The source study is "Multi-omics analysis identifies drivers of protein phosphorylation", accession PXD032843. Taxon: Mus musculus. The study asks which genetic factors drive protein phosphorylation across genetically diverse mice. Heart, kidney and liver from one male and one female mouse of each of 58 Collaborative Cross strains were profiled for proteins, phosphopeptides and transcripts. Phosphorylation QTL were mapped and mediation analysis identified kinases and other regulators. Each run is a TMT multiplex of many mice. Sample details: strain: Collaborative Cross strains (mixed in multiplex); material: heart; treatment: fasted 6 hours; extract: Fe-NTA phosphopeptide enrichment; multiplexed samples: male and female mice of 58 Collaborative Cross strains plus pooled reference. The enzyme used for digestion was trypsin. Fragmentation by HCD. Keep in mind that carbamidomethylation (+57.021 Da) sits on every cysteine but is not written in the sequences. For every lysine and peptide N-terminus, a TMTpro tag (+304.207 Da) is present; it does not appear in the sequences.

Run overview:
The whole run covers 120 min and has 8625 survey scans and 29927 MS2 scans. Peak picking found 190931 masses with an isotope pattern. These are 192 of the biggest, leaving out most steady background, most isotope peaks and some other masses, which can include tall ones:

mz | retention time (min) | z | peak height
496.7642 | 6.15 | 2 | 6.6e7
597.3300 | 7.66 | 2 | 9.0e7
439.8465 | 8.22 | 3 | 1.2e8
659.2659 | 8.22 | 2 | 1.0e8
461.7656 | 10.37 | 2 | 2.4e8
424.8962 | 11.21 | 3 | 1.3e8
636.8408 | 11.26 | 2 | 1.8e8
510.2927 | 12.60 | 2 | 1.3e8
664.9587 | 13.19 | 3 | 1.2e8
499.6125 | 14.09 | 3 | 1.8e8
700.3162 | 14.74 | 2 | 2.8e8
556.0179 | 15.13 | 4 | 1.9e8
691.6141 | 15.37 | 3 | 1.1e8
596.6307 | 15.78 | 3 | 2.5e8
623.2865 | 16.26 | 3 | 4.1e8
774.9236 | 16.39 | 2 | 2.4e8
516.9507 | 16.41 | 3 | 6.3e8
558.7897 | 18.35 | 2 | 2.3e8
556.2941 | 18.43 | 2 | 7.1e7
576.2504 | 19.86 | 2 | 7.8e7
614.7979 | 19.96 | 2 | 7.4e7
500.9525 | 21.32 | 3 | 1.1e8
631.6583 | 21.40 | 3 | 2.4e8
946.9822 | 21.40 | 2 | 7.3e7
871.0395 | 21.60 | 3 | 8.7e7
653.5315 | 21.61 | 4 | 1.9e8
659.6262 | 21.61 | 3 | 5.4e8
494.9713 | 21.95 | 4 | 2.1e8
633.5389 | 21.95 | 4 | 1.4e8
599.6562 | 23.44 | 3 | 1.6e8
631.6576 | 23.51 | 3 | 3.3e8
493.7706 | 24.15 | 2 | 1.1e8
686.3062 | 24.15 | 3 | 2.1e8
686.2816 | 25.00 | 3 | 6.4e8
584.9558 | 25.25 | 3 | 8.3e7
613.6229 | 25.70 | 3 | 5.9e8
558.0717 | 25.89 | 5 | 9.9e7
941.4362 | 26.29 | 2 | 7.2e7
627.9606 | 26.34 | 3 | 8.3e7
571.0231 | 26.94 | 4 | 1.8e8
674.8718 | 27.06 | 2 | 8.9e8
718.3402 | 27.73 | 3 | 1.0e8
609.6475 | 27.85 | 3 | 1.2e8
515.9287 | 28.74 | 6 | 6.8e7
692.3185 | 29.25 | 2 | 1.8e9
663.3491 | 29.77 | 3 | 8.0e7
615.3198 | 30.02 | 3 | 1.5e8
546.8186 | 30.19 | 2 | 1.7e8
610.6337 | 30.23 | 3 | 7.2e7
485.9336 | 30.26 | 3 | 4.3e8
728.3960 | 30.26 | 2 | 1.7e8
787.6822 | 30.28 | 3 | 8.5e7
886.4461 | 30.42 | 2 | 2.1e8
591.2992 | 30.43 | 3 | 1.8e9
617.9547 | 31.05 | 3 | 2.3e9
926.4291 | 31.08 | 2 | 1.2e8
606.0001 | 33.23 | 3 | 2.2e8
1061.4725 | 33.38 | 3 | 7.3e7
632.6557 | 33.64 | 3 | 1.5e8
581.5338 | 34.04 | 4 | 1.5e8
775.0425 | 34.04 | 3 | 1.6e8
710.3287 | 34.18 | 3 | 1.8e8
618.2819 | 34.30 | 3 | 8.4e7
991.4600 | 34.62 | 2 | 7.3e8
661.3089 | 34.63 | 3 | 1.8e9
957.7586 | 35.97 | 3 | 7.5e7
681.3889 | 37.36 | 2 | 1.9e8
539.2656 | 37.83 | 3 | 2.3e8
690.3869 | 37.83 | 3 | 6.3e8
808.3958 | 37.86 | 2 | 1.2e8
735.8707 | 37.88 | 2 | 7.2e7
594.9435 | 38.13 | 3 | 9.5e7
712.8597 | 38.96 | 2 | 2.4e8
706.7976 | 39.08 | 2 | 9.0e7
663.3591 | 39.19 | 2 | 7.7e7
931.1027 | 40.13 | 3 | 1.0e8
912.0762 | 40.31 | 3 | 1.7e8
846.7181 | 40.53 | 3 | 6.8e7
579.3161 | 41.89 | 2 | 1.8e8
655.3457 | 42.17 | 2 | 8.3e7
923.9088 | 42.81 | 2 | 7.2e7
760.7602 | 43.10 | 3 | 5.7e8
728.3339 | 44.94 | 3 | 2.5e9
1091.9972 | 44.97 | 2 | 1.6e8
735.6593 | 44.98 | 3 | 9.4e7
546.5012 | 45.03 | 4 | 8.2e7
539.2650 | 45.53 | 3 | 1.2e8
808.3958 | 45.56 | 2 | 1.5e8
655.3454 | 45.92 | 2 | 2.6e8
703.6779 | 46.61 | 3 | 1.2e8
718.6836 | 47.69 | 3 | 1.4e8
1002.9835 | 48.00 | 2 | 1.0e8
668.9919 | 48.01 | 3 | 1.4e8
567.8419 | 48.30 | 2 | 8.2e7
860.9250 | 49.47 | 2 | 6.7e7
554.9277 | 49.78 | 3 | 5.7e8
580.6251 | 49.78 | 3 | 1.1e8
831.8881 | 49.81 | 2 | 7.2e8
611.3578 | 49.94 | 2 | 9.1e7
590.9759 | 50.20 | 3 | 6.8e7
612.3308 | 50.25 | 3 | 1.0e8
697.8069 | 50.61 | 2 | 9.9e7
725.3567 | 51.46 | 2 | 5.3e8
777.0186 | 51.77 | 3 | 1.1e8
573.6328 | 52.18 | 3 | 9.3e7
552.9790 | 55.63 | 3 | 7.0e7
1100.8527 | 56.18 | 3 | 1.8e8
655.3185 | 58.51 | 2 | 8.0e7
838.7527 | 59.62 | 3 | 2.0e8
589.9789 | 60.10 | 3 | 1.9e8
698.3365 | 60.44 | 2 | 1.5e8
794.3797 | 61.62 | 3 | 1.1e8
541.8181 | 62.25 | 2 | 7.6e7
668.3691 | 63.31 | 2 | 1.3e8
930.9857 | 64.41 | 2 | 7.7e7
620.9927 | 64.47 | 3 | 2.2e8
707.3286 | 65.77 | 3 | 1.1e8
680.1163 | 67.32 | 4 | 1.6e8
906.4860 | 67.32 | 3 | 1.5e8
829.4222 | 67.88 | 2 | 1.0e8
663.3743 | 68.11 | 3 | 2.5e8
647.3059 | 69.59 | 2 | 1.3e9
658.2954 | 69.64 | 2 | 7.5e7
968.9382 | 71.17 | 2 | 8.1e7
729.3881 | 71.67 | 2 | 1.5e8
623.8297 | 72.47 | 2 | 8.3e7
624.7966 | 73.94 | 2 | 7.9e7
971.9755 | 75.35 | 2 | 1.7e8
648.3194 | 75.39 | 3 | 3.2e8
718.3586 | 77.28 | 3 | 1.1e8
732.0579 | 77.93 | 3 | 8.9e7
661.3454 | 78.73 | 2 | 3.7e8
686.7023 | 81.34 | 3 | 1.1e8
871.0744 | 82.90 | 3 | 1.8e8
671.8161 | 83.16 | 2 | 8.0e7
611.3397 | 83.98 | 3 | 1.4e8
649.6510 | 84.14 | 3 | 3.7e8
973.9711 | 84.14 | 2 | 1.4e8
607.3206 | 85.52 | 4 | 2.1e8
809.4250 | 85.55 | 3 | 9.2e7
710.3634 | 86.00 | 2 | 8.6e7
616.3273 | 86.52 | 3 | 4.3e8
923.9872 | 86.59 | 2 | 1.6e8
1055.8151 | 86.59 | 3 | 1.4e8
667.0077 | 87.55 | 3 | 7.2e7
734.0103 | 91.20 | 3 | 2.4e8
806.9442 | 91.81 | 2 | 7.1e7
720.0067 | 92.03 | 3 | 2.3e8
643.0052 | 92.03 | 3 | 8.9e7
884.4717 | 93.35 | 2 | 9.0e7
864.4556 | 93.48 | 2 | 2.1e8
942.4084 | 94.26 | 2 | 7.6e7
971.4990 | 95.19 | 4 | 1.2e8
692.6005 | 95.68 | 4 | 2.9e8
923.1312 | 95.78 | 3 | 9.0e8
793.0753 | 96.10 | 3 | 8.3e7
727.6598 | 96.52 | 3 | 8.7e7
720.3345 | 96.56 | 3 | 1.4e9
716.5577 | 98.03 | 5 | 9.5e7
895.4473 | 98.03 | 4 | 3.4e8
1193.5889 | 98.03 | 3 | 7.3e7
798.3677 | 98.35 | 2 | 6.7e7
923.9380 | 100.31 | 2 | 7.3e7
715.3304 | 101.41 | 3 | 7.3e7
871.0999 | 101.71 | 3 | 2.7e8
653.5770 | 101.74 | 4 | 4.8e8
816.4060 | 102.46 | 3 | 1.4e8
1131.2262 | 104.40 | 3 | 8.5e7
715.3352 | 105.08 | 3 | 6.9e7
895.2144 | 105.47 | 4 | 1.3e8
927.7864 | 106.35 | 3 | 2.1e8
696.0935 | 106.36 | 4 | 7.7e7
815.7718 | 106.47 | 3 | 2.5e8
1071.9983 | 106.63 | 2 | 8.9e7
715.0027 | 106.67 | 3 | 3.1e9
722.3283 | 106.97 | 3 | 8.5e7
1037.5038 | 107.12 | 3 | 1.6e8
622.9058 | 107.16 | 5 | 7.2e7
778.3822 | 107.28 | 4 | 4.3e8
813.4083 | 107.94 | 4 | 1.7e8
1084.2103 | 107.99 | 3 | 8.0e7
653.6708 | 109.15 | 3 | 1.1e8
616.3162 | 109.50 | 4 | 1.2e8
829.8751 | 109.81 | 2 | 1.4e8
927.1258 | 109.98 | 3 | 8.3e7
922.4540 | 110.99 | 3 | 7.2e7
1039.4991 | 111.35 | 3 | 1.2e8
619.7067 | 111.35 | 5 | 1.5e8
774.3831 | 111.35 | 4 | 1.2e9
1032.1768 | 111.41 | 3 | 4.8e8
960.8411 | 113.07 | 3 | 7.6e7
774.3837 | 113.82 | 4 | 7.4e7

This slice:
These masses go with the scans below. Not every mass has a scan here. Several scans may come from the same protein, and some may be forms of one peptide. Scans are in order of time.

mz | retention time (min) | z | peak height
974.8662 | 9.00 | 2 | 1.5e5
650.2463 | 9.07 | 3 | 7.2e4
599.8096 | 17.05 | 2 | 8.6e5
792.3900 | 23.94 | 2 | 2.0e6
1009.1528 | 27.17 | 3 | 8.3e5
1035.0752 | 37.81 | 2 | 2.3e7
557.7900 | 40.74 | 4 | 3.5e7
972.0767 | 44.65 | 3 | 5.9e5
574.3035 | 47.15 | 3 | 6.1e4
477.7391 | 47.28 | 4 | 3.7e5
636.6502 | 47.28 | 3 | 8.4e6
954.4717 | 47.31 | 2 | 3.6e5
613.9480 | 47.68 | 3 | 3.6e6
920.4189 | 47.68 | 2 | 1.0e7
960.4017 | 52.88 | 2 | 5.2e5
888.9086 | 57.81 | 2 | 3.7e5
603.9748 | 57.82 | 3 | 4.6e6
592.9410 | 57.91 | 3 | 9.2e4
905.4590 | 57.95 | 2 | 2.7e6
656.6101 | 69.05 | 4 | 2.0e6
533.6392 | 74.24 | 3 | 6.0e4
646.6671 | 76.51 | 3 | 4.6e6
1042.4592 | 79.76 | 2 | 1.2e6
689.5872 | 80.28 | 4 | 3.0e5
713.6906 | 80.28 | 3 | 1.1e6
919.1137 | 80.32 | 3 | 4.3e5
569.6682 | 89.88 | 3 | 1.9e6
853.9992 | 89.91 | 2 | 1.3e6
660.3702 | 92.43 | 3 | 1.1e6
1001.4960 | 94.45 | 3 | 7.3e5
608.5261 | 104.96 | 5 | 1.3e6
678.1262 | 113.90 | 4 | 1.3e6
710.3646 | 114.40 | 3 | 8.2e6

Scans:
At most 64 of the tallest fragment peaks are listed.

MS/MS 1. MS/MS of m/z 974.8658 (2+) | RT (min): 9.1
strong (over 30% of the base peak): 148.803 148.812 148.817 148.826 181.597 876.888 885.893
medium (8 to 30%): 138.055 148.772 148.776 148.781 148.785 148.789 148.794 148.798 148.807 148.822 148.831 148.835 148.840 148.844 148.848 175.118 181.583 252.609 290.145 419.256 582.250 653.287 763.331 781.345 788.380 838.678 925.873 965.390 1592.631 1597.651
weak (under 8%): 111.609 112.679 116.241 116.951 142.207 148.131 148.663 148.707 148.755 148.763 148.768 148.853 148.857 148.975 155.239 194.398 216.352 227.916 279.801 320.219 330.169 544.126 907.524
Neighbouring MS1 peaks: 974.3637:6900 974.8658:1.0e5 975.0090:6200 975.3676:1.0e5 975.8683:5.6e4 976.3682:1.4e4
Marked peaks:
y1: 175.12
y2: 290.15
b2: 419.26
y4: 582.25
y5: 653.29
y6-H2O: 763.33
y6: 781.35
b6-H3PO4: 788.38
precursor-H3PO4²⁺: 925.87
y8-H3PO4: 965.39
Peptide call: GGQS[Phospho]GDS[Phospho]DQAYEDR 90%
Protein: Myosin XVIIIb (Myo18b, E9PV66)

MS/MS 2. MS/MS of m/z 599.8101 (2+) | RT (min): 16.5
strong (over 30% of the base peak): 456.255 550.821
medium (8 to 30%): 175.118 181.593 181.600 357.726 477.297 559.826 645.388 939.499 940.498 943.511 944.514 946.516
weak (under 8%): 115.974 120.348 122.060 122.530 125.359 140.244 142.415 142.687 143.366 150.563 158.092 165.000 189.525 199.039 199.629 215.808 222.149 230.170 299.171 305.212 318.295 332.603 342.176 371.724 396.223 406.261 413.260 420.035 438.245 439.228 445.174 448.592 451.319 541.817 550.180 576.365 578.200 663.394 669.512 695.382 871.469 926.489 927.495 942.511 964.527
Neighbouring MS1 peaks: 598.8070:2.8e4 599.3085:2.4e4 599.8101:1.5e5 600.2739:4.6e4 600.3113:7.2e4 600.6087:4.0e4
Marked peaks:
y1-NH3: 158.09
y1: 175.12
intact tag: 305.21
y3-NH3: 342.18
b1: 406.26
y4-H2O: 438.25
y4-NH3: 439.23
y4: 456.26
b2: 477.30
precursor-H3PO4²⁺: 550.82
b3: 576.37
b4-H3PO4: 645.39
y7-H3PO4: 695.38
Peptide call: TAVS[Phospho]PPSR 99%
Protein: Myosin XVIIIb (Myo18b, E9PV66)

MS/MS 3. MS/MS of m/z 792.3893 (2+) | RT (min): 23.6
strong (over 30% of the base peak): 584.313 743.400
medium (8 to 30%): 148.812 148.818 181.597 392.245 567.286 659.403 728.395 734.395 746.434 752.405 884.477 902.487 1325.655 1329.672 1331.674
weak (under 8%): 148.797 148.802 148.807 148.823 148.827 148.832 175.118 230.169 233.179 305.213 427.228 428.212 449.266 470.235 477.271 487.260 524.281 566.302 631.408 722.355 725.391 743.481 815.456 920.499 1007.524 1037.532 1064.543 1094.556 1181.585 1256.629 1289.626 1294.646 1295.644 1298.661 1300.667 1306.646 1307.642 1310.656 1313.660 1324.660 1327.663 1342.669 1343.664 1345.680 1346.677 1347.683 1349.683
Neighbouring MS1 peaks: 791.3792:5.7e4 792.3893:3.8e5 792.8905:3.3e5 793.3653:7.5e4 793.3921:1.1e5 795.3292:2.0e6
Marked peaks:
y1: 175.12
intact tag: 305.21
b1: 392.25
b2: 449.27
y4-NH3: 470.24
y4: 487.26
y5-H2O: 566.30
y5-NH3: 567.29
y5: 584.31
a4: 631.41
b4: 659.40
precursor-H3PO4²⁺: 743.40
b5: 746.43
b6-H2O: 815.46
b7-H3PO4: 902.49
y10-H3PO4: 1037.53
y11-H3PO4: 1094.56
Peptide call: SGPLSSS[Phospho]PPSQR 85%; alternatively SGPLSS[Phospho]SPPSQR 15%
Same sequence; the site is what is uncertain.
Protein: Myosin XVIIIb (Myo18b, E9PV66)

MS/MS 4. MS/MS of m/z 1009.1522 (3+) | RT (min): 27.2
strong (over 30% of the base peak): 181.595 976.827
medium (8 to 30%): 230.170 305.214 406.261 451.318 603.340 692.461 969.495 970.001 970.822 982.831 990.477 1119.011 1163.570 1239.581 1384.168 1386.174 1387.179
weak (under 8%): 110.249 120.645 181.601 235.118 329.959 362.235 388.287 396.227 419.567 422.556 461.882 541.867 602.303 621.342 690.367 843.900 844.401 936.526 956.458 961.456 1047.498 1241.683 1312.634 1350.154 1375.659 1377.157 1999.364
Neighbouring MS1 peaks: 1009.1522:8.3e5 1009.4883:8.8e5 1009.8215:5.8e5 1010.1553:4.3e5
Marked peaks:
intact tag: 305.21
b1: 406.26
y1: 451.32
b9-H3PO4²⁺: 602.30
b3-H3PO4: 603.34
y8²⁺: 621.34
b4-H3PO4: 690.37
y3: 692.46
b13-H3PO4²⁺: 843.90
b13-H3PO4²⁺+i: 844.40
y5: 936.53
y14²⁺: 969.50
y14²⁺+i: 970.00
b7-H3PO4: 990.48
b8-H3PO4: 1047.50
y8: 1241.68
Peptide call: TQS[Phospho]SGQDGRPQEEPHAEDLQK 80%; alternatively TQSS[Phospho]GQDGRPQEEPHAEDLQK 15%
Same sequence; the site is what is uncertain.
Protein: Phosphatidylinositol 4-phosphate 5-kinase type-1 gamma (Pip5k1c, O70161)

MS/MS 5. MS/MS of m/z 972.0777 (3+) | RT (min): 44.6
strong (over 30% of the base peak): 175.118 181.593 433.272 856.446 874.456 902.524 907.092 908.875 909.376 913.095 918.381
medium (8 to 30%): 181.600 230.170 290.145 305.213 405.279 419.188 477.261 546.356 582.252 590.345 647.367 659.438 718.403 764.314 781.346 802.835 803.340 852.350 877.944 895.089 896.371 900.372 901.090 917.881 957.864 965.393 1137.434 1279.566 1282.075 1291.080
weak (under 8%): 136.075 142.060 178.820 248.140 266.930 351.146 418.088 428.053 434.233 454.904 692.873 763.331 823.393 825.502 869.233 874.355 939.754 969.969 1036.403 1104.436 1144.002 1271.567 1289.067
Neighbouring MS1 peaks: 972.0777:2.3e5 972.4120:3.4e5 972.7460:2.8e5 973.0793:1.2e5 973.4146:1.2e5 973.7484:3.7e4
Relative to scan 1, the neutral mass is about 965.49 Da heavier. Shared peaks include scan 1's y1, y2, y4 and y6.
Marked peaks:
immonium Y: 136.08
y1: 175.12
y2: 290.15
intact tag: 305.21
a1: 405.28
y3: 419.19
b1: 433.27
b2: 546.36
y4: 582.25
b3: 659.44
b10²⁺: 692.87
y6-H2O: 763.33
y6-NH3: 764.31
y6: 781.35
y7: 896.37
b5: 902.52
y17-H3PO4²⁺: 957.86
y8-H3PO4: 965.39
y10-H3PO4: 1137.43
Peptide call: QILQDPDRGGQS[Phospho]GDS[Phospho]DQAYEDR 99%
Protein: Myosin XVIIIb (Myo18b, E9PV66)

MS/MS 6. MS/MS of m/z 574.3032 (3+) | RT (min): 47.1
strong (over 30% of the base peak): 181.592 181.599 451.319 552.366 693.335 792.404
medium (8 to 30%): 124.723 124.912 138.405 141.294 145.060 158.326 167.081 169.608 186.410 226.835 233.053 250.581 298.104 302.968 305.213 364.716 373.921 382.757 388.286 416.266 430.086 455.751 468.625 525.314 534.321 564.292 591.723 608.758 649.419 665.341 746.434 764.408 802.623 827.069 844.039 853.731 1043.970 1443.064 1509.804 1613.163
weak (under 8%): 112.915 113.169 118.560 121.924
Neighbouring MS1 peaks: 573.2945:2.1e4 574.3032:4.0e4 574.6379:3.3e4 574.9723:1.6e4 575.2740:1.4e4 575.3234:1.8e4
Marked peaks:
intact tag: 305.21
y5-H3PO4²⁺: 416.27
y1: 451.32
y2: 552.37
b3: 564.29
y3: 649.42
a4: 665.34
b4: 693.34
a5: 764.41
b5: 792.40
Peptide call: DGSEVLS[Phospho]PTK 99%
Protein: Zinc finger protein 335 (Znf335, A2A5K6)

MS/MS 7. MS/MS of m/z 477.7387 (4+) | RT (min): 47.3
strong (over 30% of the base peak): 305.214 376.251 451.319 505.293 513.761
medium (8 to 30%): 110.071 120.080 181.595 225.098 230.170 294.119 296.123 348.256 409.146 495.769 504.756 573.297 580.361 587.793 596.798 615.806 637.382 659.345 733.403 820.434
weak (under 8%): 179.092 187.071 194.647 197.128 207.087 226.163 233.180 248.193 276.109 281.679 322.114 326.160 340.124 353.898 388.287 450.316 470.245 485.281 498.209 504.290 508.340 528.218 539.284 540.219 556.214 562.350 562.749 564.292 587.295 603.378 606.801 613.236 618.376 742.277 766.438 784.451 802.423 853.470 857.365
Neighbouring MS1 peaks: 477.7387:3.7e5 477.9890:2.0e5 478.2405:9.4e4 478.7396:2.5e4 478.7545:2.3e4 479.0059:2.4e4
Marked peaks:
immonium H: 110.07
immonium F: 120.08
int. GE: 187.07
int. SH-H2O: 207.09
int. SH: 225.10
y1²⁺: 226.16
y2-H2O²⁺: 281.68
intact tag: 305.21
int. DSH-H2O: 322.11
int. DSH: 340.12
a1: 348.26
b1: 376.25
y1: 451.32
b6-H2O²⁺: 470.25
y6-H3PO4²⁺: 495.77
b2: 505.29
b7-H3PO4²⁺: 513.76
y7-H3PO4²⁺: 539.28
y2-H2O: 562.35
b7²⁺: 562.75
y2: 580.36
b8-H3PO4²⁺: 587.30
y8-H3PO4²⁺: 596.80
b9-H3PO4²⁺: 615.81
b3: 618.38
y3: 637.38
b4: 733.40
y4-H2O: 766.44
y4: 784.45
b5-H2O: 802.42
b5: 820.43
y5-H3PO4: 853.47
Peptide call: AEIDSHS[Phospho]FGEK 98%
Protein: BCL2/adenovirus E1B 19 kDa protein-interacting protein 3 (Bnip3, O55003)

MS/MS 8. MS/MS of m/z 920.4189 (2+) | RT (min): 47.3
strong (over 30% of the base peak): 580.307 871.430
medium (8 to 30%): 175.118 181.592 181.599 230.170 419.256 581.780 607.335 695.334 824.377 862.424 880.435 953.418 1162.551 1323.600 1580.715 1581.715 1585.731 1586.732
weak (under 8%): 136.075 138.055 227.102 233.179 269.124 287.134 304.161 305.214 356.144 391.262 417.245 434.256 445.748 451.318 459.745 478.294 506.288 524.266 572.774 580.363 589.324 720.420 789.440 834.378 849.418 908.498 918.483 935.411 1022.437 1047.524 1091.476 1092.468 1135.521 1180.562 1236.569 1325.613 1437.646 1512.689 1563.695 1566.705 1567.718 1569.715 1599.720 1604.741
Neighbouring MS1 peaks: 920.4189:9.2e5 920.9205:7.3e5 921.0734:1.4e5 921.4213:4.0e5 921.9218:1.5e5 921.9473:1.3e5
Marked peaks:
immonium Y: 136.08
y1: 175.12
y2-NH3: 287.13
y2: 304.16
intact tag: 305.21
a1: 391.26
y3: 417.25
b1: 419.26
a2: 478.29
b2: 506.29
y4: 580.31
b3-H2O: 589.32
b3: 607.34
y5: 695.33
b4: 720.42
b5-H3PO4: 789.44
y6: 824.38
precursor-H3PO4²⁺: 871.43
b6-H3PO4: 918.48
y7-H2O: 935.41
y7: 953.42
y8-H3PO4: 1022.44
b7-H3PO4: 1047.52
y9-H3PO4: 1135.52
b8-H3PO4: 1162.55
y10-H3PO4: 1236.57
y11-H3PO4: 1323.60
b9-H3PO4: 1325.61
Peptide call: NSTLS[Phospho]EEDYIER 99%
Protein: BCL2/adenovirus E1B 19 kDa protein-interacting protein 3 (Bnip3, O55003)

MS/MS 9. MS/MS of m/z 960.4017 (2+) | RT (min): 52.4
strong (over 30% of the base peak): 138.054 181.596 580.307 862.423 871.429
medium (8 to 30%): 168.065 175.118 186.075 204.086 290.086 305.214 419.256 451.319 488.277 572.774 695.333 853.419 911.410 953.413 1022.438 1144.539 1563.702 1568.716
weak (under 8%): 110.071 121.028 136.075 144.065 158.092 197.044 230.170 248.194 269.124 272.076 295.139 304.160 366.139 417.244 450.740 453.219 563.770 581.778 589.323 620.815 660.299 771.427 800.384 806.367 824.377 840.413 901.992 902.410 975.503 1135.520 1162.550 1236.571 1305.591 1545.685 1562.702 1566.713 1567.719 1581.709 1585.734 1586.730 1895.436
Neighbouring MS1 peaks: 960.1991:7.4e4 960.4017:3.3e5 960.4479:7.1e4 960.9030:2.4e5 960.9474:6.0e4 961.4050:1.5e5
Against scan 8, this peptide measures about 79.97 Da heavier. The peaks in common include that scan's b1, y1, y2, y3, y4, y5, y6 and y7. Moved by the same mass: scan 8's b4 to 800.38.
Marked peaks:
immonium Y: 136.08
y1-NH3: 158.09
y1: 175.12
y2: 304.16
intact tag: 305.21
y3: 417.24
b1: 419.26
b2-H3PO4: 488.28
y4: 580.31
b3-H3PO4: 589.32
y5: 695.33
b4: 800.38
y6-H2O: 806.37
y6: 824.38
precursor-H3PO4²⁺: 911.41
y7: 953.41
y8-H3PO4: 1022.44
y9-H3PO4: 1135.52
y10-H3PO4: 1236.57
Peptide call: NS[Phospho]TLS[Phospho]EEDYIER 98%
Protein: BCL2/adenovirus E1B 19 kDa protein-interacting protein 3 (Bnip3, O55003)

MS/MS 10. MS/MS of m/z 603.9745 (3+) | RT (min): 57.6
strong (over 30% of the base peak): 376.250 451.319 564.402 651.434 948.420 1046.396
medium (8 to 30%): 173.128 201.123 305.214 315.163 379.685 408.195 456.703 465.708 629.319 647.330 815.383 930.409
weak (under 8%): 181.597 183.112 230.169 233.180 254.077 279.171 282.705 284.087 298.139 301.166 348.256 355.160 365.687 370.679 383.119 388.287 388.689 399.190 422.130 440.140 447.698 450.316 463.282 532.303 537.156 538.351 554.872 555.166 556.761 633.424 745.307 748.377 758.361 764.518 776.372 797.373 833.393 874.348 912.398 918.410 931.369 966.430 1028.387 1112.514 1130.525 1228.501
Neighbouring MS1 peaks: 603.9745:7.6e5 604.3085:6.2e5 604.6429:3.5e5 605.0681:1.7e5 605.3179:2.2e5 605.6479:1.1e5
Marked peaks:
int. LS-CO: 173.13
int. LS-H2O: 183.11
int. LS: 201.12
y2²⁺: 282.71
intact tag: 305.21
a1: 348.26
b1: 376.25
y1: 451.32
b2: 463.28
b3-H3PO4: 532.30
y2: 564.40
y3-H2O: 633.42
b4-H3PO4: 647.33
y3: 651.43
b4: 745.31
y4: 764.52
b5-H3PO4: 776.37
b6-H3PO4: 833.39
b5: 874.35
b6: 931.37
b7-H3PO4: 948.42
b7-H2O: 1028.39
b7: 1046.40
b9-H2O: 1228.50
Peptide call: ASS[Phospho]DEGDLSLK 98%
Protein: Myosin XVIIIb (Myo18b, E9PV66)

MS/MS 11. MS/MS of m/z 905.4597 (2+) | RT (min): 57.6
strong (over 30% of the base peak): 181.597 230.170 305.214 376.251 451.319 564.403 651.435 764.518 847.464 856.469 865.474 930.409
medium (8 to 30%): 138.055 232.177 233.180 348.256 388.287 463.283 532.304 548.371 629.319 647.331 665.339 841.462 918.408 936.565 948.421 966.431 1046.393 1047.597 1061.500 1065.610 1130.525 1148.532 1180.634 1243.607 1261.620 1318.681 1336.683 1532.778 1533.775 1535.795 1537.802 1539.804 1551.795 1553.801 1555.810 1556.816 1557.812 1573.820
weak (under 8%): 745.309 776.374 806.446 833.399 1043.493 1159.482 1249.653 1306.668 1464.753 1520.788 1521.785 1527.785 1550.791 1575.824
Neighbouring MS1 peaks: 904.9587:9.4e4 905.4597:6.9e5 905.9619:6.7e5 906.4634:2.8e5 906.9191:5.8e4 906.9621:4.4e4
The same neutral mass as scan 10, in a different charge state and at about the same time. Recurring here: scan 10's b1, b2, b4, b7, y1, y2, y3 and y4.
Marked peaks:
intact tag: 305.21
a1: 348.26
b1: 376.25
y1: 451.32
b2: 463.28
b3-H3PO4: 532.30
y2: 564.40
b4-H3PO4: 647.33
y3: 651.44
b4: 745.31
y4: 764.52
b5-H3PO4: 776.37
b6-H3PO4: 833.40
precursor-H3PO4²⁺: 856.47
y6: 936.57
b7-H3PO4: 948.42
b7: 1046.39
y7-H2O: 1047.60
b8-H3PO4: 1061.50
y7: 1065.61
b9-H3PO4: 1148.53
b8: 1159.48
y8: 1180.63
y9-H3PO4: 1249.65
b10-H3PO4: 1261.62
y10-H3PO4: 1336.68
Peptide call: ASS[Phospho]DEGDLSLK 99%
Protein: Myosin XVIIIb (Myo18b, E9PV66)

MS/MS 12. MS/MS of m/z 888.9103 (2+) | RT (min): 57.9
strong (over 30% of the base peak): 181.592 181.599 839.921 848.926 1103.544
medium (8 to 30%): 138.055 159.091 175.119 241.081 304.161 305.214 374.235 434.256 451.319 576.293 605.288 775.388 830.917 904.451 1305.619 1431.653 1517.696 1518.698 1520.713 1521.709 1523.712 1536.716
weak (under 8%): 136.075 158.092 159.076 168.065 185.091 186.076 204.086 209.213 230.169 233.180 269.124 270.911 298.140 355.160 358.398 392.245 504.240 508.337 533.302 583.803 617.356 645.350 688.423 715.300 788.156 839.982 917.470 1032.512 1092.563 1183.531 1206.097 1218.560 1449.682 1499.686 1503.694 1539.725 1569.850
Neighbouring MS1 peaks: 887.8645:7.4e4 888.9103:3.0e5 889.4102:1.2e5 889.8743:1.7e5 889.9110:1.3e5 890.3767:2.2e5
Marked peaks:
y1-NH3: 158.09
immonium W: 159.09
y1: 175.12
y2: 304.16
intact tag: 305.21
y4: 504.24
b3-H3PO4: 576.29
y5: 605.29
b5-H3PO4: 775.39
precursor-H3PO4²⁺: 839.92
y7: 904.45
y8: 1032.51
y9: 1103.54
Peptide call: S[Phospho]SDAQWLTAEER 90%; alternatively SS[Phospho]DAQWLTAEER 10%
Same sequence; the site is what is uncertain.
Protein: Pterin-4-alpha-carbinolamine dehydratase 2 (Pcbd2, Q9CZL5)

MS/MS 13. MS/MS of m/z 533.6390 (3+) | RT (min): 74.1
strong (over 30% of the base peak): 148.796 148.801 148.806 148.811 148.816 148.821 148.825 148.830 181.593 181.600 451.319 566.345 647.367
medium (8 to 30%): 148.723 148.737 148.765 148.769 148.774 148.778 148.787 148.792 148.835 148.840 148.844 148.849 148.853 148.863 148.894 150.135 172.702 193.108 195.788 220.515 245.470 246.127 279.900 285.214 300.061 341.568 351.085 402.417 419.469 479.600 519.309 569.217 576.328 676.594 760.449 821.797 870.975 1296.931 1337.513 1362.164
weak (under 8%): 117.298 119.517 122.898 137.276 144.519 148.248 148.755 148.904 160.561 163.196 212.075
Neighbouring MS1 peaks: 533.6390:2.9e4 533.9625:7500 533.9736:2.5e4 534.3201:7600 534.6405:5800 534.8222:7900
Marked peaks:
y1: 451.32
b2: 519.31
y2: 566.35
b3: 576.33
b4: 647.37
b5: 760.45
Peptide call: VDGALCLDK 90%
Protein: Hemopexin (Hpx, Q91X72)

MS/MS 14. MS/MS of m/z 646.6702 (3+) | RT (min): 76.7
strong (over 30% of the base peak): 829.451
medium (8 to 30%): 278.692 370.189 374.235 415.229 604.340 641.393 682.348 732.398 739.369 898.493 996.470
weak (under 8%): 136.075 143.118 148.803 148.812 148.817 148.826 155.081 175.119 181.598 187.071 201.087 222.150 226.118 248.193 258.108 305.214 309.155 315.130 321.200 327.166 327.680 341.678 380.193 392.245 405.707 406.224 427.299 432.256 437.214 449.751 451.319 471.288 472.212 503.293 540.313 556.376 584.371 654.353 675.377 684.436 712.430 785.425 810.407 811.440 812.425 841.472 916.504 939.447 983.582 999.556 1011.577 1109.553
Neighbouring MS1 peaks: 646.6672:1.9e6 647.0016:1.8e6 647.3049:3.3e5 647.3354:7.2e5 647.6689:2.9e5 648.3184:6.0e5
Marked peaks:
int. PG: 155.08
y1: 175.12
int. EG: 187.07
int. AE: 201.09
int. PGA: 226.12
int. GAE: 258.11
intact tag: 305.21
int. GAEG: 315.13
int. PGAT: 327.17
y9-H2O²⁺: 406.22
y9²⁺: 415.23
y4: 432.26
b2-H3PO4: 471.29
b1: 472.21
y5: 503.29
b3-H3PO4: 584.37
y6: 604.34
b4-H3PO4: 641.39
a3: 654.35
y7: 675.38
b3: 682.35
b5-H3PO4: 712.43
y8: 732.40
b4: 739.37
b5: 810.41
y9-H2O: 811.44
y9-NH3: 812.43
y9: 829.45
b6-H3PO4: 841.47
b7-H3PO4: 898.49
b6: 939.45
b7: 996.47
y11: 999.56
b8-H3PO4: 1011.58
b8: 1109.55
Peptide call: S[Phospho]PLGAEGIPGATAGLSR 99%
Protein: Myosin XVIIIb (Myo18b, E9PV66)

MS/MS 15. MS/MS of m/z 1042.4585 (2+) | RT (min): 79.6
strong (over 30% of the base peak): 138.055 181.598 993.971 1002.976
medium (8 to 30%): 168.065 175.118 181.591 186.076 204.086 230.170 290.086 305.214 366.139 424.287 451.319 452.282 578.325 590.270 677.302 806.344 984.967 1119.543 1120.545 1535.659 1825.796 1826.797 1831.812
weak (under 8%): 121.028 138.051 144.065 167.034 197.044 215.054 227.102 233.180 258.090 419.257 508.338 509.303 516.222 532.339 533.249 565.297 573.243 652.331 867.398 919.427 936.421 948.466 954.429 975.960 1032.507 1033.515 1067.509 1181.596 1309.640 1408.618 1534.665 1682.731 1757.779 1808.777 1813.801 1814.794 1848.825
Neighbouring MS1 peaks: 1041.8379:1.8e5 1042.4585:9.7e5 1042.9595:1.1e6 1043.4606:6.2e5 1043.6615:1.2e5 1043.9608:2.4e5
Marked peaks:
y1: 175.12
intact tag: 305.21
a1: 424.29
b1: 452.28
b2: 509.30
y4-NH3: 516.22
y4: 533.25
y5-NH3: 573.24
b3-H3PO4: 578.33
y5: 590.27
y6: 677.30
y7: 806.34
b5-H3PO4: 867.40
y8: 919.43
b6-H3PO4: 954.43
y9: 1032.51
b7-H3PO4: 1067.51
y10: 1119.54
y10+i: 1120.55
b9-H3PO4: 1309.64
y12: 1408.62
y14-H3PO4: 1534.67
Peptide call: FGS[Phospho]CESLLESGPCTR 99%
Protein: Myosin XVIIIb (Myo18b, E9PV66)

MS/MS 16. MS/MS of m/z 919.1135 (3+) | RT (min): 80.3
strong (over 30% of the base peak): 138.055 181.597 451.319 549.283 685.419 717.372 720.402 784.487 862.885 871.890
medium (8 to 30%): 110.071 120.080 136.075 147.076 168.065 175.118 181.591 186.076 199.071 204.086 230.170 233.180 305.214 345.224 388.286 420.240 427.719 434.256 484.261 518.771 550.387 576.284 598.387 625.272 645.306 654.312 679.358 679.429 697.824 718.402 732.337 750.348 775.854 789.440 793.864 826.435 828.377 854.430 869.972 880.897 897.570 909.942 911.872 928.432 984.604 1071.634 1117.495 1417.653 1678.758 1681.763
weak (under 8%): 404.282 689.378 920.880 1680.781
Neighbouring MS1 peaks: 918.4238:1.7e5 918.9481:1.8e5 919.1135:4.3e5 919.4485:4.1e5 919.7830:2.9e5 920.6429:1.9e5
Marked peaks:
immonium H: 110.07
immonium F: 120.08
intact tag: 305.21
b5²⁺: 427.72
b1: 434.26
y1: 451.32
b6²⁺: 484.26
b7-H3PO4²⁺: 518.77
b2: 549.28
b8-H3PO4²⁺: 576.28
y2: 598.39
b8²⁺: 625.27
y3: 685.42
a4: 689.38
b4: 717.37
b12-H3PO4²⁺: 750.35
y4: 784.49
b13-H3PO4²⁺: 793.86
a5: 826.44
b5: 854.43
b15-H3PO4²⁺: 880.90
y5: 897.57
b15-H2O²⁺: 920.88
y6: 984.60
y7: 1071.63
Peptide call: EDPAHLS[Phospho]DSSSSSSSIVSFK 99%
Protein: Myosin XVIIIb (Myo18b, E9PV66)

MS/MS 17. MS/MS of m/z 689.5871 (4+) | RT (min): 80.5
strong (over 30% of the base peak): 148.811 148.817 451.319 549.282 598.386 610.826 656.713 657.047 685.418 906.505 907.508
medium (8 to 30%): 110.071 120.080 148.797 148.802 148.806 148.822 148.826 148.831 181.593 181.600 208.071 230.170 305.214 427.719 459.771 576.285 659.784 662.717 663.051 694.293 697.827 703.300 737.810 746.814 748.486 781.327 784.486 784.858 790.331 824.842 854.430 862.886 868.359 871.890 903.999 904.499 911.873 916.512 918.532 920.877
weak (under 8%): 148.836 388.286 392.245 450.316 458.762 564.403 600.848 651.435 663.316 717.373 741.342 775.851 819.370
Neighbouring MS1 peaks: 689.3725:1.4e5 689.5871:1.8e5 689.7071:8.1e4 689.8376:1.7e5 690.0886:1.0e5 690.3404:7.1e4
The same neutral mass as scan 16, in a different charge state and at about the same time. The peaks in common include scan 16's b2, b4, b5, b5²⁺, y1, y2, y3 and y4.
Marked peaks:
immonium H: 110.07
immonium F: 120.08
intact tag: 305.21
b5²⁺: 427.72
y1: 451.32
b2: 549.28
b8-H3PO4²⁺: 576.29
y2: 598.39
b9-H2O²⁺: 659.78
b10-H3PO4²⁺: 663.32
y3: 685.42
b10-H2O²⁺: 703.30
b4: 717.37
b11-H2O²⁺: 746.81
y4: 784.49
b12-H2O²⁺: 790.33
b5: 854.43
b15-H2O²⁺: 920.88
Peptide call: EDPAHLS[Phospho]DSSSSSSSIVSFK 70%; alternatively EDPAHLSDS[Phospho]SSSSSSIVSFK 10%; alternatively EDPAHLSDSS[Phospho]SSSSSIVSFK 5%
Same sequence; the site is what is uncertain.
Protein: Myosin XVIIIb (Myo18b, E9PV66)

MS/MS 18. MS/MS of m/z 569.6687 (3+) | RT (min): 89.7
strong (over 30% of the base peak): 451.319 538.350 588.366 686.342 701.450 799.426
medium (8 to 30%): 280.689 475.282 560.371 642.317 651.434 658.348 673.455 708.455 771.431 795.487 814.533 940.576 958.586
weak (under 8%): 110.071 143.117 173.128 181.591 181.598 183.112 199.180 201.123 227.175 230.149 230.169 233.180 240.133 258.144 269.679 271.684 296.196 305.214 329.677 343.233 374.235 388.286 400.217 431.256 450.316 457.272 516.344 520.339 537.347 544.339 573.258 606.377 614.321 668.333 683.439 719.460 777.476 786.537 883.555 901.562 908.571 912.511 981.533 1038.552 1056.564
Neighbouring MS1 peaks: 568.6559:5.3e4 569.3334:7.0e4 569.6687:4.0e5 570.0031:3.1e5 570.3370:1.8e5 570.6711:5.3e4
Marked peaks:
int. IS-CO: 173.13
int. IS-H2O: 183.11
int. II-CO: 199.18
int. IS: 201.12
int. II: 227.18
int. ISG-H2O: 240.13
int. ISG: 258.14
y2²⁺: 269.68
intact tag: 305.21
y1: 451.32
b2-H3PO4: 475.28
y2-H2O: 520.34
y2: 538.35
b2: 573.26
b3-H3PO4: 588.37
y3: 651.43
a3: 658.35
b3-H2O: 668.33
b3: 686.34
b4-H3PO4: 701.45
y4: 708.46
a4: 771.43
y5-H2O: 777.48
y5: 795.49
b4: 799.43
b5-H3PO4: 814.53
b6-H3PO4: 901.56
y6: 908.57
b5: 912.51
b7-H3PO4: 958.59
b6-H2O: 981.53
b7-H2O: 1038.55
b7: 1056.56
Peptide call: S[Phospho]TIIISGISK 90%; alternatively ST[Phospho]IIISGISK 5%
Same sequence; the site is what is uncertain.
Protein: C2 domain-containing protein 2 (C2cd2, E9Q3C1)

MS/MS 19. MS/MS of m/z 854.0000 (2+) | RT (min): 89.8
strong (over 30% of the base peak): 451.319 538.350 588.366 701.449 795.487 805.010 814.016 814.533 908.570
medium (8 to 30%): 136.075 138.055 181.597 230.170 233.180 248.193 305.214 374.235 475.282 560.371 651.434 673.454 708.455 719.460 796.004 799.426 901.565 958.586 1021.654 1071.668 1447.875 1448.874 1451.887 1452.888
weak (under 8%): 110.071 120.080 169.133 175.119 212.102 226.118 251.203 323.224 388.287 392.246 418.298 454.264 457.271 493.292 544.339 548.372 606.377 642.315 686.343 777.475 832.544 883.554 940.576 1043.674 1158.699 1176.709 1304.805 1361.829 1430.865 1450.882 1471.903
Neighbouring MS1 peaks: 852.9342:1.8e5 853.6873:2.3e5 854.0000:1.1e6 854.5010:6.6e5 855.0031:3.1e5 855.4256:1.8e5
Same neutral mass as scan 18, at another charge and at about the same time. A modification may sit on another residue here, which would move the fragments between the two sites. Shared peaks include scan 18's b3, b4, y1, y2, y3, y4, y5 and y6.
Marked peaks:
intact tag: 305.21
b1: 392.25
y1: 451.32
b2-H3PO4: 475.28
y2: 538.35
b3-H3PO4: 588.37
y3: 651.43
b3: 686.34
b4-H3PO4: 701.45
y4: 708.46
y5-H2O: 777.48
y5: 795.49
b4: 799.43
precursor-H3PO4²⁺: 805.01
b5-H3PO4: 814.53
b6-H3PO4: 901.57
y6: 908.57
b7-H3PO4: 958.59
y7: 1021.65
b8-H3PO4: 1071.67
b9-H3PO4: 1158.70
Peptide call: ST[Phospho]IIISGISK 75%; alternatively S[Phospho]TIIISGISK 25%
Same sequence; the site is what is uncertain.
Protein: C2 domain-containing protein 2 (C2cd2, E9Q3C1)

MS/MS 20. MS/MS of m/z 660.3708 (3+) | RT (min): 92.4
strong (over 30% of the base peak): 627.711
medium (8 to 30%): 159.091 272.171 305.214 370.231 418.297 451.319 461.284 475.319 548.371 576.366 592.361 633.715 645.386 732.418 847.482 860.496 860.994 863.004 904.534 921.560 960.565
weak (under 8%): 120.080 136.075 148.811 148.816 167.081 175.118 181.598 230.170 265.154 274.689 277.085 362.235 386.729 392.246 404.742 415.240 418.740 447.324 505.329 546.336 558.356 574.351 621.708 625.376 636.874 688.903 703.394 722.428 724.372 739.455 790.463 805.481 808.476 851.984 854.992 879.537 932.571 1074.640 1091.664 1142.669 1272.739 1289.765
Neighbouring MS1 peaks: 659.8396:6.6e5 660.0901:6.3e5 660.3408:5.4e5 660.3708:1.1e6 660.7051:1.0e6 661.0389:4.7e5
Marked peaks:
y1: 175.12
y2: 272.17
intact tag: 305.21
y6²⁺: 370.23
y7-H3PO4²⁺: 404.74
b1: 418.30
y8-H3PO4²⁺: 461.28
b2: 505.33
y10-H3PO4²⁺: 546.34
b3-H2O: 574.35
b3: 592.36
y5-NH3: 625.38
precursor-H3PO4³⁺: 627.71
y12-H3PO4²⁺: 645.39
y13-H3PO4²⁺: 688.90
y6-NH3: 722.43
y14-H3PO4²⁺: 732.42
y6: 739.46
b5: 790.46
b13-H3PO4²⁺: 805.48
y7-H3PO4: 808.48
b6: 847.48
y8-H3PO4: 921.56
a7: 932.57
b7: 960.57
y10-H3PO4: 1091.66
b9-H3PO4: 1142.67
y12-H3PO4: 1289.77
Peptide call: LSSPTGLLS[Phospho]PTLRPR 99%
Protein: Myosin XVIIIb (Myo18b, E9PV66)

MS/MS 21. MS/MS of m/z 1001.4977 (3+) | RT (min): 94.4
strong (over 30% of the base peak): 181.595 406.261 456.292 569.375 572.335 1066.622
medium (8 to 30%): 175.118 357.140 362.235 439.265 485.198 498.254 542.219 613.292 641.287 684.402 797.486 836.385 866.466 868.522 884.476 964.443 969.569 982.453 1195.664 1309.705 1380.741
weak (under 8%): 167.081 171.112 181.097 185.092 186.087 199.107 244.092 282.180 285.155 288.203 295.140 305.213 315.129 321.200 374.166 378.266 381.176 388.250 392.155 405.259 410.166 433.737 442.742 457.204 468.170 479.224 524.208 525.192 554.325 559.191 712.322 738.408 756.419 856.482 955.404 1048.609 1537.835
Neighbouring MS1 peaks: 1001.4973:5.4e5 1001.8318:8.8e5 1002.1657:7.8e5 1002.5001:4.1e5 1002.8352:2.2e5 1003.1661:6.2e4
Marked peaks:
int. PS-H2O: 167.08
int. VA: 171.11
y1: 175.12
int. PT-H2O: 181.10
int. PS: 185.09
int. QG: 186.09
int. PT: 199.11
int. DQ: 244.09
int. IPA: 282.18
int. QGV: 285.16
y2: 288.20
intact tag: 305.21
int. ANE: 315.13
int. PSGD: 357.14
a1: 378.27
b1: 406.26
y4-NH3: 439.27
y4: 456.29
int. PSGDQ: 485.20
int. PTALD: 498.25
int. PSGDQG: 542.22
y5: 569.38
b3-H3PO4: 572.34
y6: 684.40
b5-H3PO4: 756.42
y7: 797.49
b5-H2O: 836.39
y8: 868.52
b6-H3PO4: 884.48
b6-H2O: 964.44
y9: 969.57
b6: 982.45
y10-H2O: 1048.61
y10: 1066.62
y11: 1195.66
y12: 1309.71
y13: 1380.74
Peptide call: TPS[Phospho]PSQPSGDQGVANEPTALDIPALR 98%
Protein: Myosin XVIIIb (Myo18b, E9PV66)

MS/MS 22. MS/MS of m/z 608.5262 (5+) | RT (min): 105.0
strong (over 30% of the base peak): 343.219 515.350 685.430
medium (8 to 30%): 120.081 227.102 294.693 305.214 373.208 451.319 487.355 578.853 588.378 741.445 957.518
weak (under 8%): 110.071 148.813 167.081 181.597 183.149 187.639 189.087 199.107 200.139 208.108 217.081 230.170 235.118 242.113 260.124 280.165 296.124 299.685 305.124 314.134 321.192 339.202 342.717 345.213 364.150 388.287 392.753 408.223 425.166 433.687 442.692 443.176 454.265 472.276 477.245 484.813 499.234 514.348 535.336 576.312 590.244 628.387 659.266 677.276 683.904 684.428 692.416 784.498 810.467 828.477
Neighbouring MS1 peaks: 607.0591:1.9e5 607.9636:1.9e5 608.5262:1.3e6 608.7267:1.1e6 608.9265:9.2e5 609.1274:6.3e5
Marked peaks: no ion series assigned
Peptide call: not identified

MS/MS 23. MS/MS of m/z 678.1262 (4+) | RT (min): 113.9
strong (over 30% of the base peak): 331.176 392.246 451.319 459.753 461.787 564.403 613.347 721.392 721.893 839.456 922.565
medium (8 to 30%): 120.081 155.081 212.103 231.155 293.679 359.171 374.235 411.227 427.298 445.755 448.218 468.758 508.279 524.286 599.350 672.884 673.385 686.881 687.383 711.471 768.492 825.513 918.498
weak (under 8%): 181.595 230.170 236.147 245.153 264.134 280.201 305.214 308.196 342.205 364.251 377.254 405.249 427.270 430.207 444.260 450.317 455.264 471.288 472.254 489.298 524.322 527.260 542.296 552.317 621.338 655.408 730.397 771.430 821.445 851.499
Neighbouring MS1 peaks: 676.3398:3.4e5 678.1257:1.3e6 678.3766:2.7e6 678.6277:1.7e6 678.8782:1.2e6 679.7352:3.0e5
Marked peaks:
immonium F: 120.08
int. PGG: 212.10
intact tag: 305.21
int. PPL: 308.20
int. PGGF: 359.17
a1: 364.25
b1: 392.25
int. PPPL: 405.25
y1: 451.32
int. PPLF: 455.26
y6²⁺: 461.79
b2-H2O: 471.29
int. PGGFI: 472.25
b2: 489.30
int. PPLFS: 542.30
int. PPPLF: 552.32
y2: 564.40
y3: 711.47
y4: 768.49
y5: 825.51
b6-H3PO4: 839.46
y6: 922.57
Peptide call: SPPPSS[Phospho]PPPLFSVIPGGFIK 60%; alternatively SPPPS[Phospho]SPPPLFSVIPGGFIK 25%
Same sequence; the site is what is uncertain.
Protein: Myosin XVIIIb (Myo18b, E9PV66)

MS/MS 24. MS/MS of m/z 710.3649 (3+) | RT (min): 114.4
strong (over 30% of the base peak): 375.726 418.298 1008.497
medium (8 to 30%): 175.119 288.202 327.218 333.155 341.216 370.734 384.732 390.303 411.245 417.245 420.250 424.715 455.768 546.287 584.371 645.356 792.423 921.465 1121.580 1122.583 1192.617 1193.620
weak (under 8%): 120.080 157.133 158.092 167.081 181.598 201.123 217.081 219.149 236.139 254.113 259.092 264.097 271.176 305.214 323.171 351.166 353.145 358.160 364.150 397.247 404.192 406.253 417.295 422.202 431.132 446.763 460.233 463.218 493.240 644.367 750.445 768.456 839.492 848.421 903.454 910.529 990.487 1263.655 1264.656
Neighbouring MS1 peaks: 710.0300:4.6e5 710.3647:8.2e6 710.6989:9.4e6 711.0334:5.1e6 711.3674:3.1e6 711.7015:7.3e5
Marked peaks:
immonium F: 120.08
y1-NH3: 158.09
y1: 175.12
int. LS: 201.12
int. SE: 217.08
int. EE: 259.09
y2-NH3: 271.18
y2: 288.20
intact tag: 305.21
int. VEE: 358.16
int. SEF: 364.15
a1: 390.30
y3: 417.25
b1: 418.30
int. SEFV: 463.22
y4: 546.29
b3-H3PO4: 584.37
y5: 645.36
b5-H3PO4: 768.46
y6: 792.42
b6-H3PO4: 839.49
b5-H2O: 848.42
y7-H2O: 903.45
b7-H3PO4: 910.53
y7: 921.47
b7-H2O: 990.49
b7: 1008.50
b8: 1121.58
b8+i: 1122.58
y10: 1192.62
y10+i: 1193.62
y11: 1263.66
y11+i: 1264.66
Peptide call: LPS[Phospho]PSAALSEFVEELR 98%
Protein: Myosin XVIIIb (Myo18b, E9PV66)

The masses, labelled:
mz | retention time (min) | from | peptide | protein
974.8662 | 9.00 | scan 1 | GGQS[Phospho]GDS[Phospho]DQAYEDR | Myo18b
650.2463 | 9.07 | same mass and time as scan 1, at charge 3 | GGQS[Phospho]GDS[Phospho]DQAYEDR | Myo18b
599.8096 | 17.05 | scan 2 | TAVS[Phospho]PPSR | Myo18b
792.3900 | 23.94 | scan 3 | SGPLSSS[Phospho]PPSQR (site uncertain) | Myo18b
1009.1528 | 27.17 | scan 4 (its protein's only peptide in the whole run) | TQS[Phospho]SGQDGRPQEEPHAEDLQK (site uncertain) | Pip5k1c (rests on one peptide)
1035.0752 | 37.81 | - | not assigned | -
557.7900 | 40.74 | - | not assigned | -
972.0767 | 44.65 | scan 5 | QILQDPDRGGQS[Phospho]GDS[Phospho]DQAYEDR | Myo18b
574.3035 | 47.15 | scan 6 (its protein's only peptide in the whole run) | DGSEVLS[Phospho]PTK | Znf335 (rests on one peptide)
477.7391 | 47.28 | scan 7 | AEIDSHS[Phospho]FGEK | Bnip3
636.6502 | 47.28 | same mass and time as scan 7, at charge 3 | AEIDSHS[Phospho]FGEK | Bnip3
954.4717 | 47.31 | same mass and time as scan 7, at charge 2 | AEIDSHS[Phospho]FGEK | Bnip3
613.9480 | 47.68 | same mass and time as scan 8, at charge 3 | NSTLS[Phospho]EEDYIER | Bnip3
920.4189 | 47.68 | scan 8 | NSTLS[Phospho]EEDYIER | Bnip3
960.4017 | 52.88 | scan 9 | NS[Phospho]TLS[Phospho]EEDYIER | Bnip3
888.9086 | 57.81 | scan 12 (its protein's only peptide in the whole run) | S[Phospho]SDAQWLTAEER (site uncertain) | Pcbd2 (rests on one peptide)
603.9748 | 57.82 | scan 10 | ASS[Phospho]DEGDLSLK | Myo18b
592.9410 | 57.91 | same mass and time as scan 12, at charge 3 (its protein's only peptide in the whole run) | S[Phospho]SDAQWLTAEER (site uncertain) | Pcbd2 (rests on one peptide)
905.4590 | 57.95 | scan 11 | ASS[Phospho]DEGDLSLK | Myo18b
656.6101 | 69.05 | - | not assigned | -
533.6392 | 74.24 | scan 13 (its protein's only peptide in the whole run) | VDGALCLDK | Hpx (rests on one peptide)
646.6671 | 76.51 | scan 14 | S[Phospho]PLGAEGIPGATAGLSR | Myo18b
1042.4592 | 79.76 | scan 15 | FGS[Phospho]CESLLESGPCTR | Myo18b
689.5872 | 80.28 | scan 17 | EDPAHLS[Phospho]DSSSSSSSIVSFK (site uncertain) | Myo18b
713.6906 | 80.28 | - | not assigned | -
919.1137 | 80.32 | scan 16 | EDPAHLS[Phospho]DSSSSSSSIVSFK | Myo18b
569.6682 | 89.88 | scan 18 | S[Phospho]TIIISGISK (site uncertain) | C2cd2
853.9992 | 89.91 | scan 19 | ST[Phospho]IIISGISK (site uncertain) | C2cd2
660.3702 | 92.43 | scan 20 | LSSPTGLLS[Phospho]PTLRPR | Myo18b
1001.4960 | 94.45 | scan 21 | TPS[Phospho]PSQPSGDQGVANEPTALDIPALR | Myo18b
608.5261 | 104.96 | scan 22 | not assigned | -
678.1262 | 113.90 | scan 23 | SPPPSS[Phospho]PPPLFSVIPGGFIK (site uncertain) | Myo18b
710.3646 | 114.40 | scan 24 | LPS[Phospho]PSAALSEFVEELR | Myo18b

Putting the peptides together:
- Scans 1, 2, 3, 5, 10, 11, 14, 15, 16, 17, 20, 21, 23 and 24: 12 peptides of Myosin XVIIIb (Myo18b, E9PV66). These scans cover residues 20-39, 528-549, 1256-1281, 2261-2280, 2283-2298, 2334-2344, 2349-2365, 2391-2405, 2408-2422 and 2538-2557 of its 2605 residues.
- Scans 7, 8 and 9: 2 peptides of BCL2/adenovirus E1B 19 kDa protein-interacting protein 3 (Bnip3, O55003). These scans cover residues 73-95 of its 187 residues.